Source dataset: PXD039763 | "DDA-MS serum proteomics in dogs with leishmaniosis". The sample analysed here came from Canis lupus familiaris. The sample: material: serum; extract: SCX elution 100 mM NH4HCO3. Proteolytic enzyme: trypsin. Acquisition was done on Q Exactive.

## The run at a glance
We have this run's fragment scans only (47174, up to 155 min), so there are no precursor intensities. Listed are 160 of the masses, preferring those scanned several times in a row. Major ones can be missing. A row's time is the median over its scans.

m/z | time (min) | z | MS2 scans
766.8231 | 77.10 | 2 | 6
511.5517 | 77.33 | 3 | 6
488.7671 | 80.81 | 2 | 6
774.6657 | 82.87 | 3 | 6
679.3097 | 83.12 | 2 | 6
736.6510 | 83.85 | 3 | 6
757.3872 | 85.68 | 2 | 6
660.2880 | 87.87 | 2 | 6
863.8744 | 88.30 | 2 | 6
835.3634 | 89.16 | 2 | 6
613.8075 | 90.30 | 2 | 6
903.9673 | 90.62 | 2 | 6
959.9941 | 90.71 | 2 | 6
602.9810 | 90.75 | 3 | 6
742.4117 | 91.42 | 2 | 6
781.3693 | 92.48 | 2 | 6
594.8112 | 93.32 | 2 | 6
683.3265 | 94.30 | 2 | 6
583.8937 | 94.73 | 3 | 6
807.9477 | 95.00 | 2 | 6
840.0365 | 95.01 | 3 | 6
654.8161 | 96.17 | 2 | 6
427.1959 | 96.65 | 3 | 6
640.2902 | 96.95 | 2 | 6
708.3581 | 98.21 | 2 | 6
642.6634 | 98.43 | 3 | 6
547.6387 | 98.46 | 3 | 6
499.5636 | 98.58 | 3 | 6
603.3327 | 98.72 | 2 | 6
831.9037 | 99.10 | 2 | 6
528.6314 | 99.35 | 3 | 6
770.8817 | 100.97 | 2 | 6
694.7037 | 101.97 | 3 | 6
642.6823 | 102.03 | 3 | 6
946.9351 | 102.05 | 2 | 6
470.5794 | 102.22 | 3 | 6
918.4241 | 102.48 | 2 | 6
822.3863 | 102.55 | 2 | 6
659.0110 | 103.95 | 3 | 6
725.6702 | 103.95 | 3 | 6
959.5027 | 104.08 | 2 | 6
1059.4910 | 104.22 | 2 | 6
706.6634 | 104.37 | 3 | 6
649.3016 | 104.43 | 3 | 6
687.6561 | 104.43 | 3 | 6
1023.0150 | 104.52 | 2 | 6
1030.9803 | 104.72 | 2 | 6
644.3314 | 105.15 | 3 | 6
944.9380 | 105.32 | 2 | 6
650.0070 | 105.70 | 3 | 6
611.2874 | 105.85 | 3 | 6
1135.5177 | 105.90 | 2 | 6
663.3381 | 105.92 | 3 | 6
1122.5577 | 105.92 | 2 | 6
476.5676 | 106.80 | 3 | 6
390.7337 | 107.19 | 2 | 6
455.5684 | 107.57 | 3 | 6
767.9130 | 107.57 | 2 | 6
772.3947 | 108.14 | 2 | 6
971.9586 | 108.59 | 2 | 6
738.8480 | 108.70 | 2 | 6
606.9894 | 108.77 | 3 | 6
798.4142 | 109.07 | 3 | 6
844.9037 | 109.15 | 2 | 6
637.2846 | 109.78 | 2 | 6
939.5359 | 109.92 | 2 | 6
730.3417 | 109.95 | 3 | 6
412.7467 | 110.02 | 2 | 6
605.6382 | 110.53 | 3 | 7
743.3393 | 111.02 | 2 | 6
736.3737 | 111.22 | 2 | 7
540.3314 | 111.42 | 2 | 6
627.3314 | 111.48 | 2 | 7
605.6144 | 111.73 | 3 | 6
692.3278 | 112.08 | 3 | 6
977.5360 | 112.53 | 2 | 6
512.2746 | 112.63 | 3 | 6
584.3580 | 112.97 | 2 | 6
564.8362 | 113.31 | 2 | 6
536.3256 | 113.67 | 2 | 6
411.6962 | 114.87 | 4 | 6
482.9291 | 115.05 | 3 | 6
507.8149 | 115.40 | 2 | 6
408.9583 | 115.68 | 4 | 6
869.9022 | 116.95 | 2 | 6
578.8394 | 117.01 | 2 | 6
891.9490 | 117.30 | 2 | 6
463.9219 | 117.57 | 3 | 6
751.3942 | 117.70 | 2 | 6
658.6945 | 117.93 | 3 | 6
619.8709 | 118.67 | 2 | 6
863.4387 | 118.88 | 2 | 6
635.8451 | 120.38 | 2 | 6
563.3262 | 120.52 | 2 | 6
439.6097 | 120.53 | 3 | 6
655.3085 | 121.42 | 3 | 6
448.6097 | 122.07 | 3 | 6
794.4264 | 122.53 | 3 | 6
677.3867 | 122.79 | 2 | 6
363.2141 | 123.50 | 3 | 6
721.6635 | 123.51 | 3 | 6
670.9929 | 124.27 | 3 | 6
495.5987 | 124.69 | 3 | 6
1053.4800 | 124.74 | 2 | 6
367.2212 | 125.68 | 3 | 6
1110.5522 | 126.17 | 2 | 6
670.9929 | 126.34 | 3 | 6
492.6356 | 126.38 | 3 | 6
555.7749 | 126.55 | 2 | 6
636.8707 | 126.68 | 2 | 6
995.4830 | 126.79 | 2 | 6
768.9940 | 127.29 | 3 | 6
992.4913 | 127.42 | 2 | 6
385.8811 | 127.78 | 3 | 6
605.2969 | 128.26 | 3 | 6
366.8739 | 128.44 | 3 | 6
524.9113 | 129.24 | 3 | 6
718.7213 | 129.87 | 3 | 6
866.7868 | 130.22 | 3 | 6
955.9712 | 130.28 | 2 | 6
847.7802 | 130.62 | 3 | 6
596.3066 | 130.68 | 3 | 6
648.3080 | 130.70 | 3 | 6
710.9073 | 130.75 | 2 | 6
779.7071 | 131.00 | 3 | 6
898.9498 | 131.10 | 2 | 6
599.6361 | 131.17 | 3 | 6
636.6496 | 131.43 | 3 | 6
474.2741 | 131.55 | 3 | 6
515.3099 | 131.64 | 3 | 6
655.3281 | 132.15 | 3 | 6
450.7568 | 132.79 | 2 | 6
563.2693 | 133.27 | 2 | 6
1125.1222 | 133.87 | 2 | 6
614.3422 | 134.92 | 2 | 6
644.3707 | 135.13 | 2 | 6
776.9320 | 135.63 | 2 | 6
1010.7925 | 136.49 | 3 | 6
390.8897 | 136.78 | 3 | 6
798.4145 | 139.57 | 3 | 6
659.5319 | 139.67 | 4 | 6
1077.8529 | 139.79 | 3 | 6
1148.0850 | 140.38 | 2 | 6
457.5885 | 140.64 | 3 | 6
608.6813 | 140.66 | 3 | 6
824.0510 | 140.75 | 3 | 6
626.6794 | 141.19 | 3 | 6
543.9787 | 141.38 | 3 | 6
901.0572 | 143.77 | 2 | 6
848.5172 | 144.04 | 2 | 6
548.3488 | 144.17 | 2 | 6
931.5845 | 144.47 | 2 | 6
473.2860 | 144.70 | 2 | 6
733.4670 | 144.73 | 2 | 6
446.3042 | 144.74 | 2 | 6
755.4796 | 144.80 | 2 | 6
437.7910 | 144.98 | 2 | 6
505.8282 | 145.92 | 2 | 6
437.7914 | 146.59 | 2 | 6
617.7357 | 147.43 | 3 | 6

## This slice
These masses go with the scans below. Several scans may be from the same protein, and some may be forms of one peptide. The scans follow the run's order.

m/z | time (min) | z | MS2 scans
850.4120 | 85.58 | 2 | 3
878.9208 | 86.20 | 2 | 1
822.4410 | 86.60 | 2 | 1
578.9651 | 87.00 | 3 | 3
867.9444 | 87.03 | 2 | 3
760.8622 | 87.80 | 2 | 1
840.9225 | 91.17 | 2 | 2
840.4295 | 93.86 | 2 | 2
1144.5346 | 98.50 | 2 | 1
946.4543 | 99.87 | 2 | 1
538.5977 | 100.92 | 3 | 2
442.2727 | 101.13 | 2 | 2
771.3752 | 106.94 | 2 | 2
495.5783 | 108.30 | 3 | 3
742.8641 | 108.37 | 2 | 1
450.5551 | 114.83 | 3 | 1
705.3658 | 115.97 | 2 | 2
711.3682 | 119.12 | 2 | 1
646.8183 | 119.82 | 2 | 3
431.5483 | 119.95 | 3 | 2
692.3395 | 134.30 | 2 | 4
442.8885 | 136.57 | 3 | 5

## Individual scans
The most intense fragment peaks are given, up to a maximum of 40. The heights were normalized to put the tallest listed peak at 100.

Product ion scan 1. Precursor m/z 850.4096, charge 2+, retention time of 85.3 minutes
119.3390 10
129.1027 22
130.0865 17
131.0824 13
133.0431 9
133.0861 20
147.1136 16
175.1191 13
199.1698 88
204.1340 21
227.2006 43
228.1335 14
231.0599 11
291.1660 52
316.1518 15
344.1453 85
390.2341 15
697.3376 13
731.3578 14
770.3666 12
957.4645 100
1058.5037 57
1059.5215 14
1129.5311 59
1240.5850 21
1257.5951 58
Explained peaks:
175.1191	y1
731.3578	y6
957.4645	y8
1058.5037	y9
1129.5311	y10
1257.5951	y11
231.0599	b2
344.1453	b3
1240.5850	y11-NH3
316.1518	a3
228.1335	internal-VQ
Shortlist: {"DDLVQATPENIEEAR": "very strong"}
Source protein: Inter-alpha-trypsin inhibitor heavy chain H3 (ITIH3, A0A8P0SJ97)

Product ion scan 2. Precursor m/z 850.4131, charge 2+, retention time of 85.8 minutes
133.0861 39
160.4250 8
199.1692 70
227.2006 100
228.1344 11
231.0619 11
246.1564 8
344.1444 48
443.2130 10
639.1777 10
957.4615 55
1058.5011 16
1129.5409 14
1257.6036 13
Same precursor as scan 1. Recurring here: scan 1's b2, b3, y8, y9, y10 and y11.
Explained peaks:
246.1564	y2
957.4615	y8
1058.5011	y9
1129.5409	y10
1257.6036	y11
231.0619	b2
344.1444	b3
443.2130	b4
228.1344	internal-VQ
Shortlist: {"DDLVQATPENIEEAR": "very strong"}
Source protein: Inter-alpha-trypsin inhibitor heavy chain H3 (ITIH3, A0A8P0SJ97)

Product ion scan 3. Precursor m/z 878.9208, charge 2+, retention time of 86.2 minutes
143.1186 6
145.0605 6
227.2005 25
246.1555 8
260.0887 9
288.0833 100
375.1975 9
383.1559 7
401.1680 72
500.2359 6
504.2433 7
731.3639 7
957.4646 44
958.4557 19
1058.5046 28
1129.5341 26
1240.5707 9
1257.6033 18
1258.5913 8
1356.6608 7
Compared with scan 2, the neutral mass is about 57.02 Da heavier. Recurring here: that scan's y2, y8, y9, y10 and y11. Moved by the same mass: that scan's b2 to 288.0833, b3 to 401.1680, b4 to 500.2359.
Explained peaks:
246.1555	y2
375.1975	y3
504.2433	y4
731.3639	y6
957.4646	y8
1058.5046	y9
1129.5341	y10
1257.6033	y11
1356.6608	y12
288.0833	b2
401.1680	b3
500.2359	b4
1240.5707	y11-NH3
383.1559	b3-H2O
145.0605	a1
260.0887	a2
Shortlist: {"[Carbamidomethyl]-DDLVQATPENIEEAR": "weak", "DD[Carbamidomethyl]LVQATPENIEEAR": "very weak", "D[Carbamidomethyl]DLVQATPENIEEAR": "very weak"}
Source protein: Inter-alpha-trypsin inhibitor heavy chain H3 (ITIH3, A0A8P0SJ97), if the peptide is right

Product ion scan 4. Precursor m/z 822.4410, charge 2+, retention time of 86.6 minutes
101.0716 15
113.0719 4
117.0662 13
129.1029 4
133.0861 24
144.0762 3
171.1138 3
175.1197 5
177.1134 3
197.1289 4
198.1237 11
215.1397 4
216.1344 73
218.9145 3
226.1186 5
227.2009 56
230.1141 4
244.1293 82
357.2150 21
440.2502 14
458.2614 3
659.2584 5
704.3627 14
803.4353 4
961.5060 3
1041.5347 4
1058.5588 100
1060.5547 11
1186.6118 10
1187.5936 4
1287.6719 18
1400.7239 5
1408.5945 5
Explained peaks:
175.1197	y1
704.3627	y7
803.4353	y8
961.5060	y10
1058.5588	y11
1186.6118	y12
1287.6719	y13
1400.7239	y14
244.1293	b3
357.2150	b4
458.2614	b5
1041.5347	y11-NH3
226.1186	b3-H2O
440.2502	b5-H2O
117.0662	a2
216.1344	a3
171.1138	internal-LG
197.1289	internal-LT-H2O
215.1397	internal-LT
230.1141	internal-TQ
101.0716	imm Q
Shortlist: {"GSVLTQPASVSGSLGQR": "very strong"}
Source protein: Ig-like domain-containing protein (A0A8C0TT50)

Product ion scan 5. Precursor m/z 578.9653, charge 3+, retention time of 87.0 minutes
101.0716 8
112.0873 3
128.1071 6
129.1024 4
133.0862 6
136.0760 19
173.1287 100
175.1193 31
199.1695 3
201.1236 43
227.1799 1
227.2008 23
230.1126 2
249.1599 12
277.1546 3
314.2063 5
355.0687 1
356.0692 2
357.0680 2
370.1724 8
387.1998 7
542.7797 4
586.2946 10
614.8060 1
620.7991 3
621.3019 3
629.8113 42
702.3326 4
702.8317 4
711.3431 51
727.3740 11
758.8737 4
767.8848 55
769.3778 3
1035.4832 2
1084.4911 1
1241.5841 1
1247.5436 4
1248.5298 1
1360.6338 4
Explained peaks:
175.1193	y1
387.1998	y3
727.3740	y7
542.7797	y10^2
586.2946	y11^2
629.8113	y12^2
711.3431	y13^2
767.8848	y14^2
201.1236	b2
314.2063	b3
370.1724	y3-NH3
1241.5841	y12-NH3
621.3019	y12-NH3^2
702.3326	y13-H2O^2
702.8317	y13-NH3^2
758.8737	y14-H2O^2
173.1287	a2
249.1599	internal-IY-CO
277.1546	internal-IY
112.0873	imm R-NH3
136.0760	imm Y
Shortlist: {"TVIYSSSNRPSGVPDR": "very strong"}
Source protein: Ig-like domain-containing protein (A0A8C0TT50)

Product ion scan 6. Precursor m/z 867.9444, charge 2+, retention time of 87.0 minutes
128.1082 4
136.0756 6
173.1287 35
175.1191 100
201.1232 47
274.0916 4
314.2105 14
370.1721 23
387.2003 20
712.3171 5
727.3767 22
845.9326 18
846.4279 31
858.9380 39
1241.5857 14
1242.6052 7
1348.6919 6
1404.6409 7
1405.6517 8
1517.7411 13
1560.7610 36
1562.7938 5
Same neutral mass as scan 5, in a different charge state and at about the same time. The peaks in common include scan 5's b2, b3, y1, y3 and y7.
Explained peaks:
175.1191	y1
387.2003	y3
727.3767	y7
201.1232	b2
314.2105	b3
1348.6919	b13
1560.7610	b15
370.1721	y3-NH3
1241.5857	y12-NH3
1404.6409	y13-NH3
1517.7411	y14-NH3
173.1287	a2
858.9380	parent-H2O^2
136.0756	imm Y
1405.6517	y13-NH3 13C
Shortlist: {"TVIYSSSNRPSGVPDR": "strong"}
Source protein: Ig-like domain-containing protein (A0A8C0TT50)

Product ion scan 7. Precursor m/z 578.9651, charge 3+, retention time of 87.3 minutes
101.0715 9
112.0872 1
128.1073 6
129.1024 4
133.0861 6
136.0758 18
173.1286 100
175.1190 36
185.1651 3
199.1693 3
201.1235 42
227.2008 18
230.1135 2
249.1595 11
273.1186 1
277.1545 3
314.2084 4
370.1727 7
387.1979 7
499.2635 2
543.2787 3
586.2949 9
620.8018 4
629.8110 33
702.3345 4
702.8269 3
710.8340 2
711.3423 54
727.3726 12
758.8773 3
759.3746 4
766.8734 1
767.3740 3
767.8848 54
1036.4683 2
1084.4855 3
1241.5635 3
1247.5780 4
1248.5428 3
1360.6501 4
The same precursor as scan 5 and at about the same time. Recurring here: scan 5's b3, y1, y3, y7, y11^2, y12^2, y13^2 and y14^2.
Explained peaks:
175.1190	y1
387.1979	y3
727.3726	y7
499.2635	y9^2
586.2949	y11^2
629.8110	y12^2
711.3423	y13^2
767.8848	y14^2
201.1235	b2
314.2084	b3
273.1186	y2-NH3
370.1727	y3-NH3
620.8018	y12-H2O^2
702.3345	y13-H2O^2
702.8269	y13-NH3^2
758.8773	y14-H2O^2
759.3746	y14-NH3^2
173.1286	a2
249.1595	internal-IY-CO
277.1545	internal-IY
112.0872	imm R-NH3
136.0758	imm Y
Shortlist: {"TVIYSSSNRPSGVPDR": "very strong"}
Source protein: Ig-like domain-containing protein (A0A8C0TT50)

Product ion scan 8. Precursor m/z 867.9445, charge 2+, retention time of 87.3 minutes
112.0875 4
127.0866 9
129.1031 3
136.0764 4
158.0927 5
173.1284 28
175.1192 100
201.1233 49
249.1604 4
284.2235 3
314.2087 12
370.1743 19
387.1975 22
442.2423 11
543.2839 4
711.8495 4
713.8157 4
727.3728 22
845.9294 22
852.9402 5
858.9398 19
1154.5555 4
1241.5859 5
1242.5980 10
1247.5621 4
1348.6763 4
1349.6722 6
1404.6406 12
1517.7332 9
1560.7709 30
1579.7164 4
Same precursor as scan 6 and at about the same time. Recurring here: scan 6's b2, b3, b13, b15, y1, y3 and y7.
Explained peaks:
175.1192	y1
387.1975	y3
543.2839	y5
727.3728	y7
442.2423	y8^2
201.1233	b2
314.2087	b3
1348.6763	b13
1560.7709	b15
158.0927	y1-NH3
370.1743	y3-NH3
1154.5555	y11-NH3
1241.5859	y12-NH3
1404.6406	y13-NH3
1517.7332	y14-NH3
173.1284	a2
858.9398	parent-H2O^2
112.0875	imm R-NH3
136.0764	imm Y
1349.6722	b13 13C
Shortlist: {"TVIYSSSNRPSGVPDR": "strong"}
Source protein: Ig-like domain-containing protein (A0A8C0TT50)

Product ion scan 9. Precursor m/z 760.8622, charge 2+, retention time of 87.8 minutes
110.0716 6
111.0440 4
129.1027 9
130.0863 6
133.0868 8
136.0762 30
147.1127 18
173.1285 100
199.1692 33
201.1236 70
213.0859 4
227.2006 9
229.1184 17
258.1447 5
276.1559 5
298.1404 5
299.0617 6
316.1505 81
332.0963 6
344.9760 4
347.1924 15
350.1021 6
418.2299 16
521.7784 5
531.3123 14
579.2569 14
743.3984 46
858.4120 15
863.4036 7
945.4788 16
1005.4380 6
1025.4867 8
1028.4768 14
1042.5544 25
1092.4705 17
Explained peaks:
147.1127	y1
276.1559	y2
347.1924	y3
418.2299	y4
531.3123	y5
743.3984	y7
858.4120	y8
201.1236	b2
316.1505	b3
129.1027	y1-H2O
130.0863	y1-NH3
258.1447	y2-H2O
298.1404	b3-H2O
173.1285	a2
213.0859	internal-DP
229.1184	internal-LD
350.1021	internal-SM[Oxidation]D
Shortlist: {"SLDLSM[Oxidation]DPDLAAEK": "very strong"}
Source protein: Angiotensinogen (AGT, A0A8C0NFU3)

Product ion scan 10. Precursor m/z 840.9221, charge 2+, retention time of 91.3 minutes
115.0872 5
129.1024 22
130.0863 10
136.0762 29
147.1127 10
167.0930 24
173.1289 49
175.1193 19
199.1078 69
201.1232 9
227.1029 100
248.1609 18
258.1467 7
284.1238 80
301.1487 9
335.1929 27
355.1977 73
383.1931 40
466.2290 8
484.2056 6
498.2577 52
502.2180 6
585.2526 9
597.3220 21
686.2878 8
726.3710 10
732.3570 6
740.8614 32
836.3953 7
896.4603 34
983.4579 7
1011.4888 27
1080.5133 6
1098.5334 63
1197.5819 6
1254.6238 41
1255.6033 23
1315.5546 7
Explained peaks:
147.1127	y1
248.1609	y2
335.1929	y3
498.2577	y4
597.3220	y5
726.3710	y6
896.4603	y8
1011.4888	y9
1098.5334	y10
1197.5819	y11
1254.6238	y12
740.8614	y14^2
201.1232	b2
129.1024	y1-H2O
130.0863	y1-NH3
1080.5133	y10-H2O
732.3570	y14-NH3^2
466.2290	b5-H2O
173.1289	a2
199.1078	internal-PE-CO
227.1029	internal-PE
284.1238	internal-PEG
383.1931	internal-PEGV
585.2526	internal-PEGVSN[Deamidated]
136.0762	imm Y
Shortlist: {"SLPEGVSN[Deamidated]GIEVYSTK": "very strong"}
Source protein: Inter-alpha-trypsin inhibitor heavy chain H3 (ITIH3, A0A8P0SJ97)

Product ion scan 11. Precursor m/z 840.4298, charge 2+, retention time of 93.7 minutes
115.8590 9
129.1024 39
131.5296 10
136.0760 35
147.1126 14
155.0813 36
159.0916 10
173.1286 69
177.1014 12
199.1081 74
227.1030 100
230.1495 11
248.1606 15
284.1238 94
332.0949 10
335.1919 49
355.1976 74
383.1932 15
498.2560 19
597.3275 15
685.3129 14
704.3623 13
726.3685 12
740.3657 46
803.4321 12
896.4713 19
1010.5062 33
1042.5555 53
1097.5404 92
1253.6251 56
Relative to scan 10, this peptide measures about 0.98 Da lighter. Recurring here: scan 10's y1, y2, y3, y4, y5, y6 and y8. Moved by the same mass, divided by the ion's charge: scan 10's y9 to 1010.5062, y10 to 1097.5404, y12 to 1253.6251, y14^2 to 740.3657.
Explained peaks:
147.1126	y1
248.1606	y2
335.1919	y3
498.2560	y4
597.3275	y5
726.3685	y6
896.4713	y8
1010.5062	y9
1097.5404	y10
1253.6251	y12
740.3657	y14^2
129.1024	y1-H2O
230.1495	y2-H2O
173.1286	a2
199.1081	internal-PE-CO
227.1030	internal-PE
284.1238	internal-PEG
383.1932	internal-PEGV
136.0760	imm Y
Shortlist: {"SLPEGVSNGIEVYSTK": "very strong"}
Source protein: Inter-alpha-trypsin inhibitor heavy chain H3 (ITIH3, A0A8P0SJ97)

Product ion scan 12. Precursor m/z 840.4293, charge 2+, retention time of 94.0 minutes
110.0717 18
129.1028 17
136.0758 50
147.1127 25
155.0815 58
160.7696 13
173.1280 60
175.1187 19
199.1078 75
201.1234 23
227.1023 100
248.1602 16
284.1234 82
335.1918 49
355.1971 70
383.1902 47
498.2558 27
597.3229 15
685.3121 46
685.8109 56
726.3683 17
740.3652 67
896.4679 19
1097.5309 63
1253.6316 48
The same precursor as scan 11 and at about the same time. The peaks in common include scan 11's y3, y4, y5, y6, y8, y10, y12 and y14^2.
Explained peaks:
147.1127	y1
248.1602	y2
335.1918	y3
498.2558	y4
597.3229	y5
726.3683	y6
896.4679	y8
1097.5309	y10
1253.6316	y12
740.3652	y14^2
201.1234	b2
129.1028	y1-H2O
173.1280	a2
199.1078	internal-PE-CO
227.1023	internal-PE
284.1234	internal-PEG
383.1902	internal-PEGV
136.0758	imm Y
Shortlist: {"SLPEGVSNGIEVYSTK": "very strong"}
Source protein: Inter-alpha-trypsin inhibitor heavy chain H3 (ITIH3, A0A8P0SJ97)

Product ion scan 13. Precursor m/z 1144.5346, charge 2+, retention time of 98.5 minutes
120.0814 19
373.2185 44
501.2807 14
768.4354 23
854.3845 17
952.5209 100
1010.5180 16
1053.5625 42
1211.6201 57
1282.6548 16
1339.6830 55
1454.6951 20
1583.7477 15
Explained peaks:
373.2185	y3
501.2807	y4
768.4354	y7
952.5209	y9
1053.5625	y10
1211.6201	y12
1282.6548	y13
1339.6830	y14
1454.6951	y15
1583.7477	y16
120.0814	imm F
Shortlist: {"AGFEWNEDGAGTTPSPGLQPTR": "strong"}
Source protein: Serpin family F member 1 (SERPINF1, A0A8C0PWC9)

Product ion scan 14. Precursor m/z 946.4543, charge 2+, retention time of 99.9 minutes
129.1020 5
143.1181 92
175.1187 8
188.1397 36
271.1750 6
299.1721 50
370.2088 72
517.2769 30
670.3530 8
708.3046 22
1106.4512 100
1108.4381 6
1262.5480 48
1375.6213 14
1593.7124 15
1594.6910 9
Explained peaks:
175.1187	y1
708.3046	y6
1106.4512	y10
1262.5480	y12
1375.6213	y13
1593.7124	y15
299.1721	b2
370.2088	b3
517.2769	b4
670.3530	b6-NH3
143.1181	a1
271.1750	a2
Shortlist: {"[Carbamidomethyl]-LQAFLGVPGEDQGC[Carbamidomethyl]TSR": "very weak"}
Source protein: Angiotensinogen (AGT, A0A8C0NFU3), if the peptide is right

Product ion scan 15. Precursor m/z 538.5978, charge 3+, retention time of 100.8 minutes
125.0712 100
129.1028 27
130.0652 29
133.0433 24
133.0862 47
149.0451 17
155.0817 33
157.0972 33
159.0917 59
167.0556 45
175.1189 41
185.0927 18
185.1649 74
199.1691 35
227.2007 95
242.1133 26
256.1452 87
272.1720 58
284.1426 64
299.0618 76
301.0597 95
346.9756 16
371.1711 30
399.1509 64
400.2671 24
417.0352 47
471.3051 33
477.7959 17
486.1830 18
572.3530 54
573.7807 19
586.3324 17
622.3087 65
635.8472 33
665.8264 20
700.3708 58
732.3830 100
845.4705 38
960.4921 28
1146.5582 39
Explained peaks:
175.1189	y1
272.1720	y2
400.2671	y3
471.3051	y4
572.3530	y5
732.3830	y6
845.4705	y7
960.4921	y8
1146.5582	y10
573.7807	y10^2
622.3087	y11^2
665.8264	y12^2
284.1426	b2
371.1711	b3
256.1452	a2
155.0817	internal-PG
157.0972	internal-SP-CO
185.0927	internal-SP
242.1133	internal-SPG
399.1509	internal-PGED
133.0433	imm C(cam)
159.0917	imm W
Shortlist: {"PWSPGEDIC[Carbamidomethyl]TAKPR": "very strong"}
Source protein: Antithrombin-III (A0A8C0M2D1)

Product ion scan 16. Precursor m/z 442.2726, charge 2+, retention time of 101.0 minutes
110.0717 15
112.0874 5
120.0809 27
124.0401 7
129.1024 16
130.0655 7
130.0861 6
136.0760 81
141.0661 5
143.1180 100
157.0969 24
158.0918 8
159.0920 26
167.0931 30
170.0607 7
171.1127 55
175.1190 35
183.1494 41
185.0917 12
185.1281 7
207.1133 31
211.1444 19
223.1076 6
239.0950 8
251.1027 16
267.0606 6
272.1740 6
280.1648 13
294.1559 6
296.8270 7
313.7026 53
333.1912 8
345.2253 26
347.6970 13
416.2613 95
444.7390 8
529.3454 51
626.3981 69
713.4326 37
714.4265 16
Explained peaks:
175.1190	y1
345.2253	y3
416.2613	y4
529.3454	y5
626.3981	y6
313.7026	y6^2
713.4326	y7
171.1127	b2
158.0918	y1-NH3
143.1180	a2
157.0969	internal-SP-CO
183.1494	internal-PL-CO
185.0917	internal-SP
185.1281	internal-LA
211.1444	internal-PL
112.0874	imm R-NH3
Shortlist: {"GLSPLAGLR": "very strong"}
Source protein: Angiotensinogen (AGT, A0A8C0NFU3)

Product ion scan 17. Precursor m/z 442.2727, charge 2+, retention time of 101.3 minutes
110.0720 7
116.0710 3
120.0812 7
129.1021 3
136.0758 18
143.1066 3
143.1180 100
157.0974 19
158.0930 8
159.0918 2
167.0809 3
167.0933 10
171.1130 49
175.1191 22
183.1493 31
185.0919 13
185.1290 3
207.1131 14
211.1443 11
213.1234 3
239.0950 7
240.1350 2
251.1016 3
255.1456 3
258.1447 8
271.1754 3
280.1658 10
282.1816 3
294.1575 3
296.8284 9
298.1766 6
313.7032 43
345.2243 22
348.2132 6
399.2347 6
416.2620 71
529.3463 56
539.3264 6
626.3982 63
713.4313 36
Same precursor as scan 16 and at about the same time. Recurring here: that scan's b2, y1, y3, y4, y5, y6, y6^2 and y7.
Explained peaks:
175.1191	y1
345.2243	y3
416.2620	y4
529.3463	y5
626.3982	y6
313.7032	y6^2
713.4313	y7
171.1130	b2
258.1447	b3
158.0930	y1-NH3
271.1754	y2-NH3
399.2347	y4-NH3
348.2132	y7-H2O^2
240.1350	b3-H2O
143.1180	a2
157.0974	internal-SP-CO
167.0809	internal-SP-H2O
183.1493	internal-PL-CO
185.0919	internal-SP
185.1290	internal-LA
211.1443	internal-PL
280.1658	internal-LSP-H2O
282.1816	internal-PLA
298.1766	internal-LSP
Shortlist: {"GLSPLAGLR": "very strong"}
Source protein: Angiotensinogen (AGT, A0A8C0NFU3)

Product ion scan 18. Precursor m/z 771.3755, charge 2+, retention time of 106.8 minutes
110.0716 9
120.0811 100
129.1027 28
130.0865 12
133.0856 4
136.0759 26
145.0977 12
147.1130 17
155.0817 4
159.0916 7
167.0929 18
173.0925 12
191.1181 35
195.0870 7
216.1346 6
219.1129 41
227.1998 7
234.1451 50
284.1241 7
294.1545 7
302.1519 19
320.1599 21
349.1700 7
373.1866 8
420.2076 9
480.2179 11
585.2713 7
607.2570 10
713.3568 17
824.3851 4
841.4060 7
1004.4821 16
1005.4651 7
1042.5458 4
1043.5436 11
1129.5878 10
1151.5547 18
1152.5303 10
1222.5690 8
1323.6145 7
Explained peaks:
147.1130	y1
234.1451	y2
349.1700	y3
420.2076	y4
713.3568	y6
841.4060	y7
1004.4821	y8
1151.5547	y9
1222.5690	y10
1323.6145	y11
219.1129	b2
320.1599	b3
129.1027	y1-H2O
130.0865	y1-NH3
216.1346	y2-H2O
824.3851	y7-NH3
302.1519	b3-H2O
373.1866	b4-H2O
1005.4651	b8-H2O
191.1181	a2
145.0977	internal-AT-CO
155.0817	internal-AT-H2O
173.0925	internal-AT
294.1545	internal-H[Carbamidomethyl]V
480.2179	internal-H[Carbamidomethyl]VAD
110.0716	imm H
120.0811	imm F
136.0759	imm Y
Shortlist: {"FATAFYQH[Carbamidomethyl]VADSK": "moderate"}
Source protein: Antithrombin-III (A0A8C0M2D1), if the peptide is right

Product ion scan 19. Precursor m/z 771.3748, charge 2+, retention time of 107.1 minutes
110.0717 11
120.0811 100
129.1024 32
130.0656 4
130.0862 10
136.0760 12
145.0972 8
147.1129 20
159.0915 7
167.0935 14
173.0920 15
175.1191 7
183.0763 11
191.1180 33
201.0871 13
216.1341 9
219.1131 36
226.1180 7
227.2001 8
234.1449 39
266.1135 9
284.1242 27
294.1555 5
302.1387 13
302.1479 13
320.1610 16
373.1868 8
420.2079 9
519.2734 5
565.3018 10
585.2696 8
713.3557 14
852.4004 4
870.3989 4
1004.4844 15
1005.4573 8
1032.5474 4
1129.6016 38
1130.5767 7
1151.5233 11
Explained peaks:
147.1129	y1
234.1449	y2
420.2079	y4
519.2734	y5
713.3557	y6
1004.4844	y8
219.1131	b2
320.1610	b3
129.1024	y1-H2O
130.0862	y1-NH3
216.1341	y2-H2O
302.1479	b3-H2O
373.1868	b4-H2O
1005.4573	b8-H2O
191.1180	a2
145.0972	internal-AT-CO
173.0920	internal-AT
294.1555	internal-H[Carbamidomethyl]V
110.0717	imm H
120.0811	imm F
136.0760	imm Y
Shortlist: {"FATAFYQH[Carbamidomethyl]VADSK": "strong"}
Source protein: Antithrombin-III (A0A8C0M2D1)

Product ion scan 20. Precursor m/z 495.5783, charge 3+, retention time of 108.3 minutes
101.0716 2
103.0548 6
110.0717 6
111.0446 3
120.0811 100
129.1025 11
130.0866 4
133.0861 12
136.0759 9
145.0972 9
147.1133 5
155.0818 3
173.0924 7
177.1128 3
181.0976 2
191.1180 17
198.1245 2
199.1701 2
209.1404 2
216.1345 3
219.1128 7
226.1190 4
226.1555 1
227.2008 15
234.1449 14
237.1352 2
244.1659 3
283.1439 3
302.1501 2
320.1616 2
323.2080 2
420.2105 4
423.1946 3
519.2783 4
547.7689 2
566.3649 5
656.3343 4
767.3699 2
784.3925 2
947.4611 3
Compared with scan 19, this peptide measures about 57.02 Da lighter. Shared peaks include that scan's b2, b3, y1, y2, y4 and y5. Shifted by that mass: scan 19's y6 to 656.3343, y8 to 947.4611.
Explained peaks:
147.1133	y1
234.1449	y2
420.2105	y4
519.2783	y5
656.3343	y6
784.3925	y7
947.4611	y8
547.7689	y9^2
219.1128	b2
320.1616	b3
129.1025	y1-H2O
130.0866	y1-NH3
216.1345	y2-H2O
767.3699	y7-NH3
302.1501	b3-H2O
191.1180	a2
145.0972	internal-AT-CO
155.0818	internal-AT-H2O
173.0924	internal-AT
209.1404	internal-HV-CO
237.1352	internal-HV
101.0716	imm Q
110.0717	imm H
120.0811	imm F
136.0759	imm Y
Shortlist: {"FATAFYQHVADSK": "very strong"}
Source protein: Antithrombin-III (A0A8C0M2D1)

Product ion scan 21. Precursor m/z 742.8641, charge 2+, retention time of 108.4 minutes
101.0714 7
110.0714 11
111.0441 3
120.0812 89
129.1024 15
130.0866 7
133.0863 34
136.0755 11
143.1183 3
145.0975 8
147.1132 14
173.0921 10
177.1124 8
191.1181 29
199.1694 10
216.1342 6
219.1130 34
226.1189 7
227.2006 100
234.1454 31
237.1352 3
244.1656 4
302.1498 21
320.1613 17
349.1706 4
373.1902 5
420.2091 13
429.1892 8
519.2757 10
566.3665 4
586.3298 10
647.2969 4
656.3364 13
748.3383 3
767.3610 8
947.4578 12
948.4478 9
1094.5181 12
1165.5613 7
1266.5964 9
Same neutral mass as scan 20, at another charge and at about the same time. Recurring here: scan 20's b2, b3, y1, y2, y4, y5, y6 and y8.
Explained peaks:
147.1132	y1
234.1454	y2
349.1706	y3
420.2091	y4
519.2757	y5
656.3364	y6
947.4578	y8
1094.5181	y9
1165.5613	y10
1266.5964	y11
219.1130	b2
320.1613	b3
129.1024	y1-H2O
130.0866	y1-NH3
216.1342	y2-H2O
767.3610	y7-NH3
302.1498	b3-H2O
373.1902	b4-H2O
948.4478	b8-H2O
191.1181	a2
145.0975	internal-AT-CO
173.0921	internal-AT
237.1352	internal-HV
429.1892	internal-YQH
101.0714	imm Q
110.0714	imm H
120.0812	imm F
136.0755	imm Y
Shortlist: {"FATAFYQHVADSK": "very strong"}
Source protein: Antithrombin-III (A0A8C0M2D1)

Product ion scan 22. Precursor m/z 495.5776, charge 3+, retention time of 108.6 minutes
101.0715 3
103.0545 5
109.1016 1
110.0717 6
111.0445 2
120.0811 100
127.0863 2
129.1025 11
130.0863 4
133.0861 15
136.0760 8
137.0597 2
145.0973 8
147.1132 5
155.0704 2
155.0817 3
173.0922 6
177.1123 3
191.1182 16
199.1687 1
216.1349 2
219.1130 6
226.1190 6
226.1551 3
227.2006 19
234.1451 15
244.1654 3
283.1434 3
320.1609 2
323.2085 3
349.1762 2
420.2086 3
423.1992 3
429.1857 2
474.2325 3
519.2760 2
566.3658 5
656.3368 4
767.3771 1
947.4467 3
Same precursor as scan 20 and at about the same time. Shared peaks include that scan's b2, b3, y1, y2, y4, y5 and y6.
Explained peaks:
147.1132	y1
234.1451	y2
349.1762	y3
420.2086	y4
519.2760	y5
656.3368	y6
474.2325	y8^2
219.1130	b2
320.1609	b3
129.1025	y1-H2O
130.0863	y1-NH3
216.1349	y2-H2O
767.3771	y7-NH3
191.1182	a2
145.0973	internal-AT-CO
155.0817	internal-AT-H2O
173.0922	internal-AT
423.1992	internal-HVAD
429.1857	internal-YQH
101.0715	imm Q
110.0717	imm H
120.0811	imm F
136.0760	imm Y
Shortlist: {"FATAFYQHVADSK": "very strong"}
Source protein: Antithrombin-III (A0A8C0M2D1)

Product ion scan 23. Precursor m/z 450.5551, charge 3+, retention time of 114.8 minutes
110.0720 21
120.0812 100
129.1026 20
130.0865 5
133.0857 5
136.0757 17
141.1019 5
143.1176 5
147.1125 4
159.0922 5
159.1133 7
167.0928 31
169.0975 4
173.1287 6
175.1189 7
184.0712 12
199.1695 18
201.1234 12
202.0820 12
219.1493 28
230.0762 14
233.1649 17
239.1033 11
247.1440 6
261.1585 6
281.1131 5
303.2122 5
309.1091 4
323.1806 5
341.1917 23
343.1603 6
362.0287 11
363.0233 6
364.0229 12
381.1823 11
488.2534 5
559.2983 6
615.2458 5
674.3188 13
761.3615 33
Explained peaks:
147.1125	y1
341.1917	y2
488.2534	y3
559.2983	y4
674.3188	y5
761.3615	y6
381.1823	y6^2
230.0762	b2
343.1603	b3
129.1026	y1-H2O
130.0865	y1-NH3
323.1806	y2-H2O
202.0820	a2
219.1493	internal-FV-CO
233.1649	internal-LF-CO
247.1440	internal-FV
261.1585	internal-LF
110.0720	imm H
120.0812	imm F
Shortlist: {"NDLFVSDAFH[Carbamidomethyl]K": "strong"}
Source protein: Antithrombin-III (A0A8C0M2D1)

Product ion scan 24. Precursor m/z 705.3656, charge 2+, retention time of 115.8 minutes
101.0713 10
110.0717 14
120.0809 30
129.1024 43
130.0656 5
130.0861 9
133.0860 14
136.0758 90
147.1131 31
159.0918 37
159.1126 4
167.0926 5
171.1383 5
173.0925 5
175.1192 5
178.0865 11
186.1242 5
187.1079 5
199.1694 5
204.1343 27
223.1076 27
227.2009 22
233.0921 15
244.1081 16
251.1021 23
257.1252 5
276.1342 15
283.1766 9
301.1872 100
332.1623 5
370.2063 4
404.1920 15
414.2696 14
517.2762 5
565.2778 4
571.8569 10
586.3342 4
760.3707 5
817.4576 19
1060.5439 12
Explained peaks:
147.1131	y1
204.1343	y2
301.1872	y3
414.2696	y4
817.4576	y7
251.1021	b2
129.1024	y1-H2O
130.0861	y1-NH3
186.1242	y2-H2O
187.1079	y2-NH3
283.1766	y3-H2O
233.0921	b2-H2O
332.1623	b3-H2O
223.1076	a2
244.1081	internal-GW
257.1252	internal-QQ
276.1342	internal-FQ
370.2063	internal-QQL
404.1920	internal-FQQ
517.2762	internal-FQQL
101.0713	imm Q
120.0809	imm F
136.0758	imm Y
159.0918	imm W
Shortlist: {"YSVGWFQQLPGK": "very strong"}
Source protein: Ig-like domain-containing protein (A0A8C0TT50)

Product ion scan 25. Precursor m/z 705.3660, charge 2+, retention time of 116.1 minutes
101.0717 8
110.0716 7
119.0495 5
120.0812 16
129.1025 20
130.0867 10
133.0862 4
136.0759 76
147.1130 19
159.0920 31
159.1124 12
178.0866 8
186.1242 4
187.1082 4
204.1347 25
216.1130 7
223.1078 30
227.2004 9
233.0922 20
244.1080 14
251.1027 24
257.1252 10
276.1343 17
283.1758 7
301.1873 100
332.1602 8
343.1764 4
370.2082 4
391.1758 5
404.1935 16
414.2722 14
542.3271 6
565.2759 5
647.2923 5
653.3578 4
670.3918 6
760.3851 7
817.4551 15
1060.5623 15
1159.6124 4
Same precursor as scan 24 and at about the same time. Recurring here: that scan's b2, y1, y2, y3, y4 and y7.
Explained peaks:
147.1130	y1
204.1347	y2
301.1873	y3
414.2722	y4
542.3271	y5
670.3918	y6
817.4551	y7
1060.5623	y9
1159.6124	y10
251.1027	b2
129.1025	y1-H2O
130.0867	y1-NH3
186.1242	y2-H2O
187.1082	y2-NH3
283.1758	y3-H2O
653.3578	y6-NH3
233.0922	b2-H2O
332.1602	b3-H2O
223.1078	a2
216.1130	internal-GW-CO
244.1080	internal-GW
257.1252	internal-QQ
276.1343	internal-FQ
343.1764	internal-VGW
370.2082	internal-QQL
391.1758	internal-GWF
404.1935	internal-FQQ
101.0717	imm Q
120.0812	imm F
136.0759	imm Y
159.0920	imm W
Shortlist: {"YSVGWFQQLPGK": "very strong"}
Source protein: Ig-like domain-containing protein (A0A8C0TT50)

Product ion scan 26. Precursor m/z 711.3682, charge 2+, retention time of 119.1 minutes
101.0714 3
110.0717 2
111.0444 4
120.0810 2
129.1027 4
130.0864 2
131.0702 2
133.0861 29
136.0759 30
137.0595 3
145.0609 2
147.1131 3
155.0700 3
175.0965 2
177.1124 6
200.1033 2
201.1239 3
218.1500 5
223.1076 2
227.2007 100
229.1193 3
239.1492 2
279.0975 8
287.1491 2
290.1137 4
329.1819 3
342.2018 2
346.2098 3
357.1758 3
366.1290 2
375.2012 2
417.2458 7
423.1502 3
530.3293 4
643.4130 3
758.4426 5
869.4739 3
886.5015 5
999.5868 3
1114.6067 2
Explained peaks:
147.1131	y1
218.1500	y2
346.2098	y3
417.2458	y4
530.3293	y5
643.4130	y6
758.4426	y7
886.5015	y8
999.5868	y9
1114.6067	y10
145.0609	b2
423.1502	b4
129.1027	y1-H2O
130.0864	y1-NH3
201.1239	y2-NH3
329.1819	y3-NH3
869.4739	y8-NH3
290.1137	b3-H2O
342.2018	internal-DLL
357.1758	internal-DLQ
366.1290	internal-SYD
101.0714	imm Q
136.0759	imm Y
Shortlist: {"GSYDLQDLLAQAK": "very strong"}
Source protein: Angiotensinogen (AGT, A0A8C0NFU3)

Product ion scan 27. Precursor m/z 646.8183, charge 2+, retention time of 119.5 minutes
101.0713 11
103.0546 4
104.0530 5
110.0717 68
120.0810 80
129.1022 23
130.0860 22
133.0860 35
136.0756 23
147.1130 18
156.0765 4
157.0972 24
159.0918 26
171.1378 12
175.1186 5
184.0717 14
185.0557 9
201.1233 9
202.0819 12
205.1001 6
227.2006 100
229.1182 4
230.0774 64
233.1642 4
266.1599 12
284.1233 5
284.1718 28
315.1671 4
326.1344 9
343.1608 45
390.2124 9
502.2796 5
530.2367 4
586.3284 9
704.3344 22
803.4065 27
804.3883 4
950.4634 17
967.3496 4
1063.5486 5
Against scan 23, the neutral mass is about 57.02 Da lighter. The peaks in common include that scan's b2, b3 and y1. Shifted by that mass: scan 23's y2 to 284.1718, y4 to 502.2796, y6 to 704.3344.
Explained peaks:
147.1130	y1
284.1718	y2
502.2796	y4
704.3344	y6
803.4065	y7
950.4634	y8
1063.5486	y9
230.0774	b2
343.1608	b3
129.1022	y1-H2O
130.0860	y1-NH3
266.1599	y2-H2O
326.1344	b3-NH3
202.0819	a2
315.1671	a3
201.1233	internal-DL-CO
229.1182	internal-DL
110.0717	imm H
120.0810	imm F
Shortlist: {"NDLFVSDAFHK": "very strong"}
Source protein: Antithrombin-III (A0A8C0M2D1)

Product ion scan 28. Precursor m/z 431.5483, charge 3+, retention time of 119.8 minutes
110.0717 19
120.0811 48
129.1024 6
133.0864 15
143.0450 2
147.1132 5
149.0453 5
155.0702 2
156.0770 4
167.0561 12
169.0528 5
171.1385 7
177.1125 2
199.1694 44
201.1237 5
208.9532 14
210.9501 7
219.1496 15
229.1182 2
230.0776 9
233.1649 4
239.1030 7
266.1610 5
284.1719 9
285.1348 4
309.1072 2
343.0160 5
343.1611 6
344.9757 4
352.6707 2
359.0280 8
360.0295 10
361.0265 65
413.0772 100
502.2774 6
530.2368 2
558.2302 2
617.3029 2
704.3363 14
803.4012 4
Same neutral mass as scan 27, in a different charge state and at about the same time. The peaks in common include scan 27's b2, b3, y1, y2, y4, y6 and y7.
Explained peaks:
147.1132	y1
284.1719	y2
502.2774	y4
617.3029	y5
704.3363	y6
352.6707	y6^2
803.4012	y7
230.0776	b2
343.1611	b3
129.1024	y1-H2O
266.1610	y2-H2O
110.0717	imm H
120.0811	imm F
Shortlist: {"NDLFVSDAFHK": "very strong"}
Source protein: Antithrombin-III (A0A8C0M2D1)

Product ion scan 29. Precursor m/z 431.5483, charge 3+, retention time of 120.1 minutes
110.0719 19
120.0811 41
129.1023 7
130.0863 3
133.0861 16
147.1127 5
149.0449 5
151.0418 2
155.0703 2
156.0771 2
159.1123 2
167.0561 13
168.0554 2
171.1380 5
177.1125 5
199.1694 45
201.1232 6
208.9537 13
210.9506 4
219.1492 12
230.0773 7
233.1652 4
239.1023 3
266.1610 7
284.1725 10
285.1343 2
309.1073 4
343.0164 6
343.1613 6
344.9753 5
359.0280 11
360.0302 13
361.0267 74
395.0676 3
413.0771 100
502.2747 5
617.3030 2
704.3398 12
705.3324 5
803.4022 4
The same precursor as scan 28 and at about the same time. The peaks in common include that scan's b2, b3, y1, y2, y4, y5, y6 and y7.
Explained peaks:
147.1127	y1
284.1725	y2
502.2747	y4
617.3030	y5
704.3398	y6
803.4022	y7
230.0773	b2
343.1613	b3
129.1023	y1-H2O
130.0863	y1-NH3
266.1610	y2-H2O
110.0719	imm H
120.0811	imm F
Shortlist: {"NDLFVSDAFHK": "very strong"}
Source protein: Antithrombin-III (A0A8C0M2D1)

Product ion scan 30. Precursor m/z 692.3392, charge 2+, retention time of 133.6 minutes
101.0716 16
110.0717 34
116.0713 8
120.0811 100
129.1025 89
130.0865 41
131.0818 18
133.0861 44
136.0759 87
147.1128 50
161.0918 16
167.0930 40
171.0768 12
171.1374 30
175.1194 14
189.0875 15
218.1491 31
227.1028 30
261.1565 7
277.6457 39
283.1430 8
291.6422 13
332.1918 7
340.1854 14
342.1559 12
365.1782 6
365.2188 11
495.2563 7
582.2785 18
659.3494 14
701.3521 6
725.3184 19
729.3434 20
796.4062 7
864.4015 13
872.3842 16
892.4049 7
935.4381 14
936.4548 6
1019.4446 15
Explained peaks:
147.1128	y1
218.1491	y2
365.2188	y3
659.3494	y5
796.4062	y6
189.0875	b2
725.3184	b6
872.3842	b7
1019.4446	b8
129.1025	y1-H2O
130.0865	y1-NH3
495.2563	y4-NH3
171.0768	b2-H2O
161.0918	a2
101.0716	imm Q
110.0717	imm H
120.0811	imm F
Shortlist: {"TSD[Carbamidomethyl]QVHFFFAK": "weak", "TSDQVH[Carbamidomethyl]FFFAK": "very weak", "[Carbamidomethyl]-TSDQVHFFFAK": "very weak"}
Source protein: Antithrombin-III (A0A8C0M2D1), if the peptide is right

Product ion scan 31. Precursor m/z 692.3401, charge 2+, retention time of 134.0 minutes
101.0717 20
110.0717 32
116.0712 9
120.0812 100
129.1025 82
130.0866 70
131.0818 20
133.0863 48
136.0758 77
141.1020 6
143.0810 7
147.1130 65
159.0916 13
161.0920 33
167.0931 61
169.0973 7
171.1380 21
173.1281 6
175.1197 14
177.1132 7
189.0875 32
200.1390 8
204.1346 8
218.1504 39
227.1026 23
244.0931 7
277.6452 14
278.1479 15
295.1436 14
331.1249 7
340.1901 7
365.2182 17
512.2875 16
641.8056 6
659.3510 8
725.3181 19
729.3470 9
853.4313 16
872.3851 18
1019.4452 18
Explained peaks:
147.1130	y1
218.1504	y2
365.2182	y3
512.2875	y4
659.3510	y5
853.4313	y6
641.8056	y10^2
189.0875	b2
725.3181	b6
872.3851	b7
1019.4452	b8
129.1025	y1-H2O
130.0866	y1-NH3
200.1390	y2-H2O
161.0920	a2
244.0931	internal-DQ
295.1436	internal-FF
331.1249	internal-SDQ
101.0717	imm Q
110.0717	imm H
120.0812	imm F
Shortlist: {"TSDQVH[Carbamidomethyl]FFFAK": "strong"}
Source protein: Antithrombin-III (A0A8C0M2D1)

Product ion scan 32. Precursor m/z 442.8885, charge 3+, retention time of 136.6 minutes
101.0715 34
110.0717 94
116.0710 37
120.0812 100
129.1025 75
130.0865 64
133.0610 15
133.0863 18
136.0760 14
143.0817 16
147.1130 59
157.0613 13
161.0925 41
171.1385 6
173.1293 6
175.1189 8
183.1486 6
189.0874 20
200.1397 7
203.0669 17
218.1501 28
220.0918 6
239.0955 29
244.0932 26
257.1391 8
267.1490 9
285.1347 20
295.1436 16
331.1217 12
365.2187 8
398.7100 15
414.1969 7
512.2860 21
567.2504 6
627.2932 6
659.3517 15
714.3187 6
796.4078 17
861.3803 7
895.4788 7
Against scan 31, the neutral mass is about 57.02 Da lighter. Recurring here: that scan's b2, y1, y2, y3, y4 and y5. Moved by the same mass: that scan's y6 to 796.4078.
Explained peaks:
147.1130	y1
218.1501	y2
365.2187	y3
512.2860	y4
659.3517	y5
796.4078	y6
398.7100	y6^2
895.4788	y7
189.0874	b2
129.1025	y1-H2O
130.0865	y1-NH3
200.1397	y2-H2O
161.0925	a2
203.0669	internal-SD
244.0932	internal-DQ
257.1391	internal-HF-CO
267.1490	internal-FF-CO
285.1347	internal-HF
295.1436	internal-FF
331.1217	internal-SDQ
101.0715	imm Q
110.0717	imm H
120.0812	imm F
Shortlist: {"TSDQVHFFFAK": "very strong"}
Source protein: Antithrombin-III (A0A8C0M2D1)

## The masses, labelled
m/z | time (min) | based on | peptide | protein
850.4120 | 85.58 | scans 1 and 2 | DDLVQATPENIEEAR | ITIH3
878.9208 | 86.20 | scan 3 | [Carbamidomethyl]-DDLVQATPENIEEAR (uncertain) | ITIH3, if the peptide is right
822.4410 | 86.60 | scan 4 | GSVLTQPASVSGSLGQR | Ig-like domain-containing protein (A0A8C0TT50)
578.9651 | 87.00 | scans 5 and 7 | TVIYSSSNRPSGVPDR | Ig-like domain-containing protein (A0A8C0TT50)
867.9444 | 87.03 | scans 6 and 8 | TVIYSSSNRPSGVPDR | Ig-like domain-containing protein (A0A8C0TT50)
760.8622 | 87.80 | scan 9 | SLDLSM[Oxidation]DPDLAAEK | AGT
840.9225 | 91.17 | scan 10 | SLPEGVSN[Deamidated]GIEVYSTK | ITIH3
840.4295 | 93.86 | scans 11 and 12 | SLPEGVSNGIEVYSTK | ITIH3
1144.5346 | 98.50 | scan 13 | AGFEWNEDGAGTTPSPGLQPTR | SERPINF1
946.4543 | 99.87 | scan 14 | [Carbamidomethyl]-LQAFLGVPGEDQGC[Carbamidomethyl]TSR (only a guess) | AGT, if the peptide is right
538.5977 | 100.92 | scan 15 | PWSPGEDIC[Carbamidomethyl]TAKPR | Antithrombin-III (A0A8C0M2D1)
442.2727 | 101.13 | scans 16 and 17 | GLSPLAGLR | AGT
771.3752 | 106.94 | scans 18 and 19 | FATAFYQH[Carbamidomethyl]VADSK | Antithrombin-III (A0A8C0M2D1)
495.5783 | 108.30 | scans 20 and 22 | FATAFYQHVADSK | Antithrombin-III (A0A8C0M2D1)
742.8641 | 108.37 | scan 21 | FATAFYQHVADSK | Antithrombin-III (A0A8C0M2D1)
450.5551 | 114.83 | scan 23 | NDLFVSDAFH[Carbamidomethyl]K | Antithrombin-III (A0A8C0M2D1)
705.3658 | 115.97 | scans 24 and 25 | YSVGWFQQLPGK | Ig-like domain-containing protein (A0A8C0TT50)
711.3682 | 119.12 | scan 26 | GSYDLQDLLAQAK | AGT
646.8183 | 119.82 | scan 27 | NDLFVSDAFHK | Antithrombin-III (A0A8C0M2D1)
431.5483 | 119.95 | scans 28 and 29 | NDLFVSDAFHK | Antithrombin-III (A0A8C0M2D1)
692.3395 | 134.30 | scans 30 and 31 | TSDQVH[Carbamidomethyl]FFFAK | Antithrombin-III (A0A8C0M2D1)
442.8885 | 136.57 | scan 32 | TSDQVHFFFAK | Antithrombin-III (A0A8C0M2D1)

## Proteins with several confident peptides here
- Scans 1, 2, 10, 11 and 12: 2 peptides of Inter-alpha-trypsin inhibitor heavy chain H3 (ITIH3, A0A8P0SJ97). These scans cover residues 34-49 and 334-348 of its 891 residues. Scan 3 may belong here too.
- Scans 4, 5, 6, 7, 8, 24 and 25: 3 peptides of Ig-like domain-containing protein (A0A8C0TT50). These scans cover residues 17-33, 48-59 and 63-78 of its 121 residues.
- Scans 9, 16, 17 and 26: 3 peptides of Angiotensinogen (AGT, A0A8C0NFU3). These scans cover residues 290-303, 343-351 and 441-453 of its 539 residues. Scan 14 may belong here too.
- Scans 15, 19, 20, 21, 22, 23, 27, 28, 29, 31 and 32: 4 peptides of Antithrombin-III (A0A8C0M2D1). These scans cover residues 1189-1202, 1247-1259, 1304-1314 and 1549-1559 of its 1621 residues. Scans 18 and 30 may belong here too.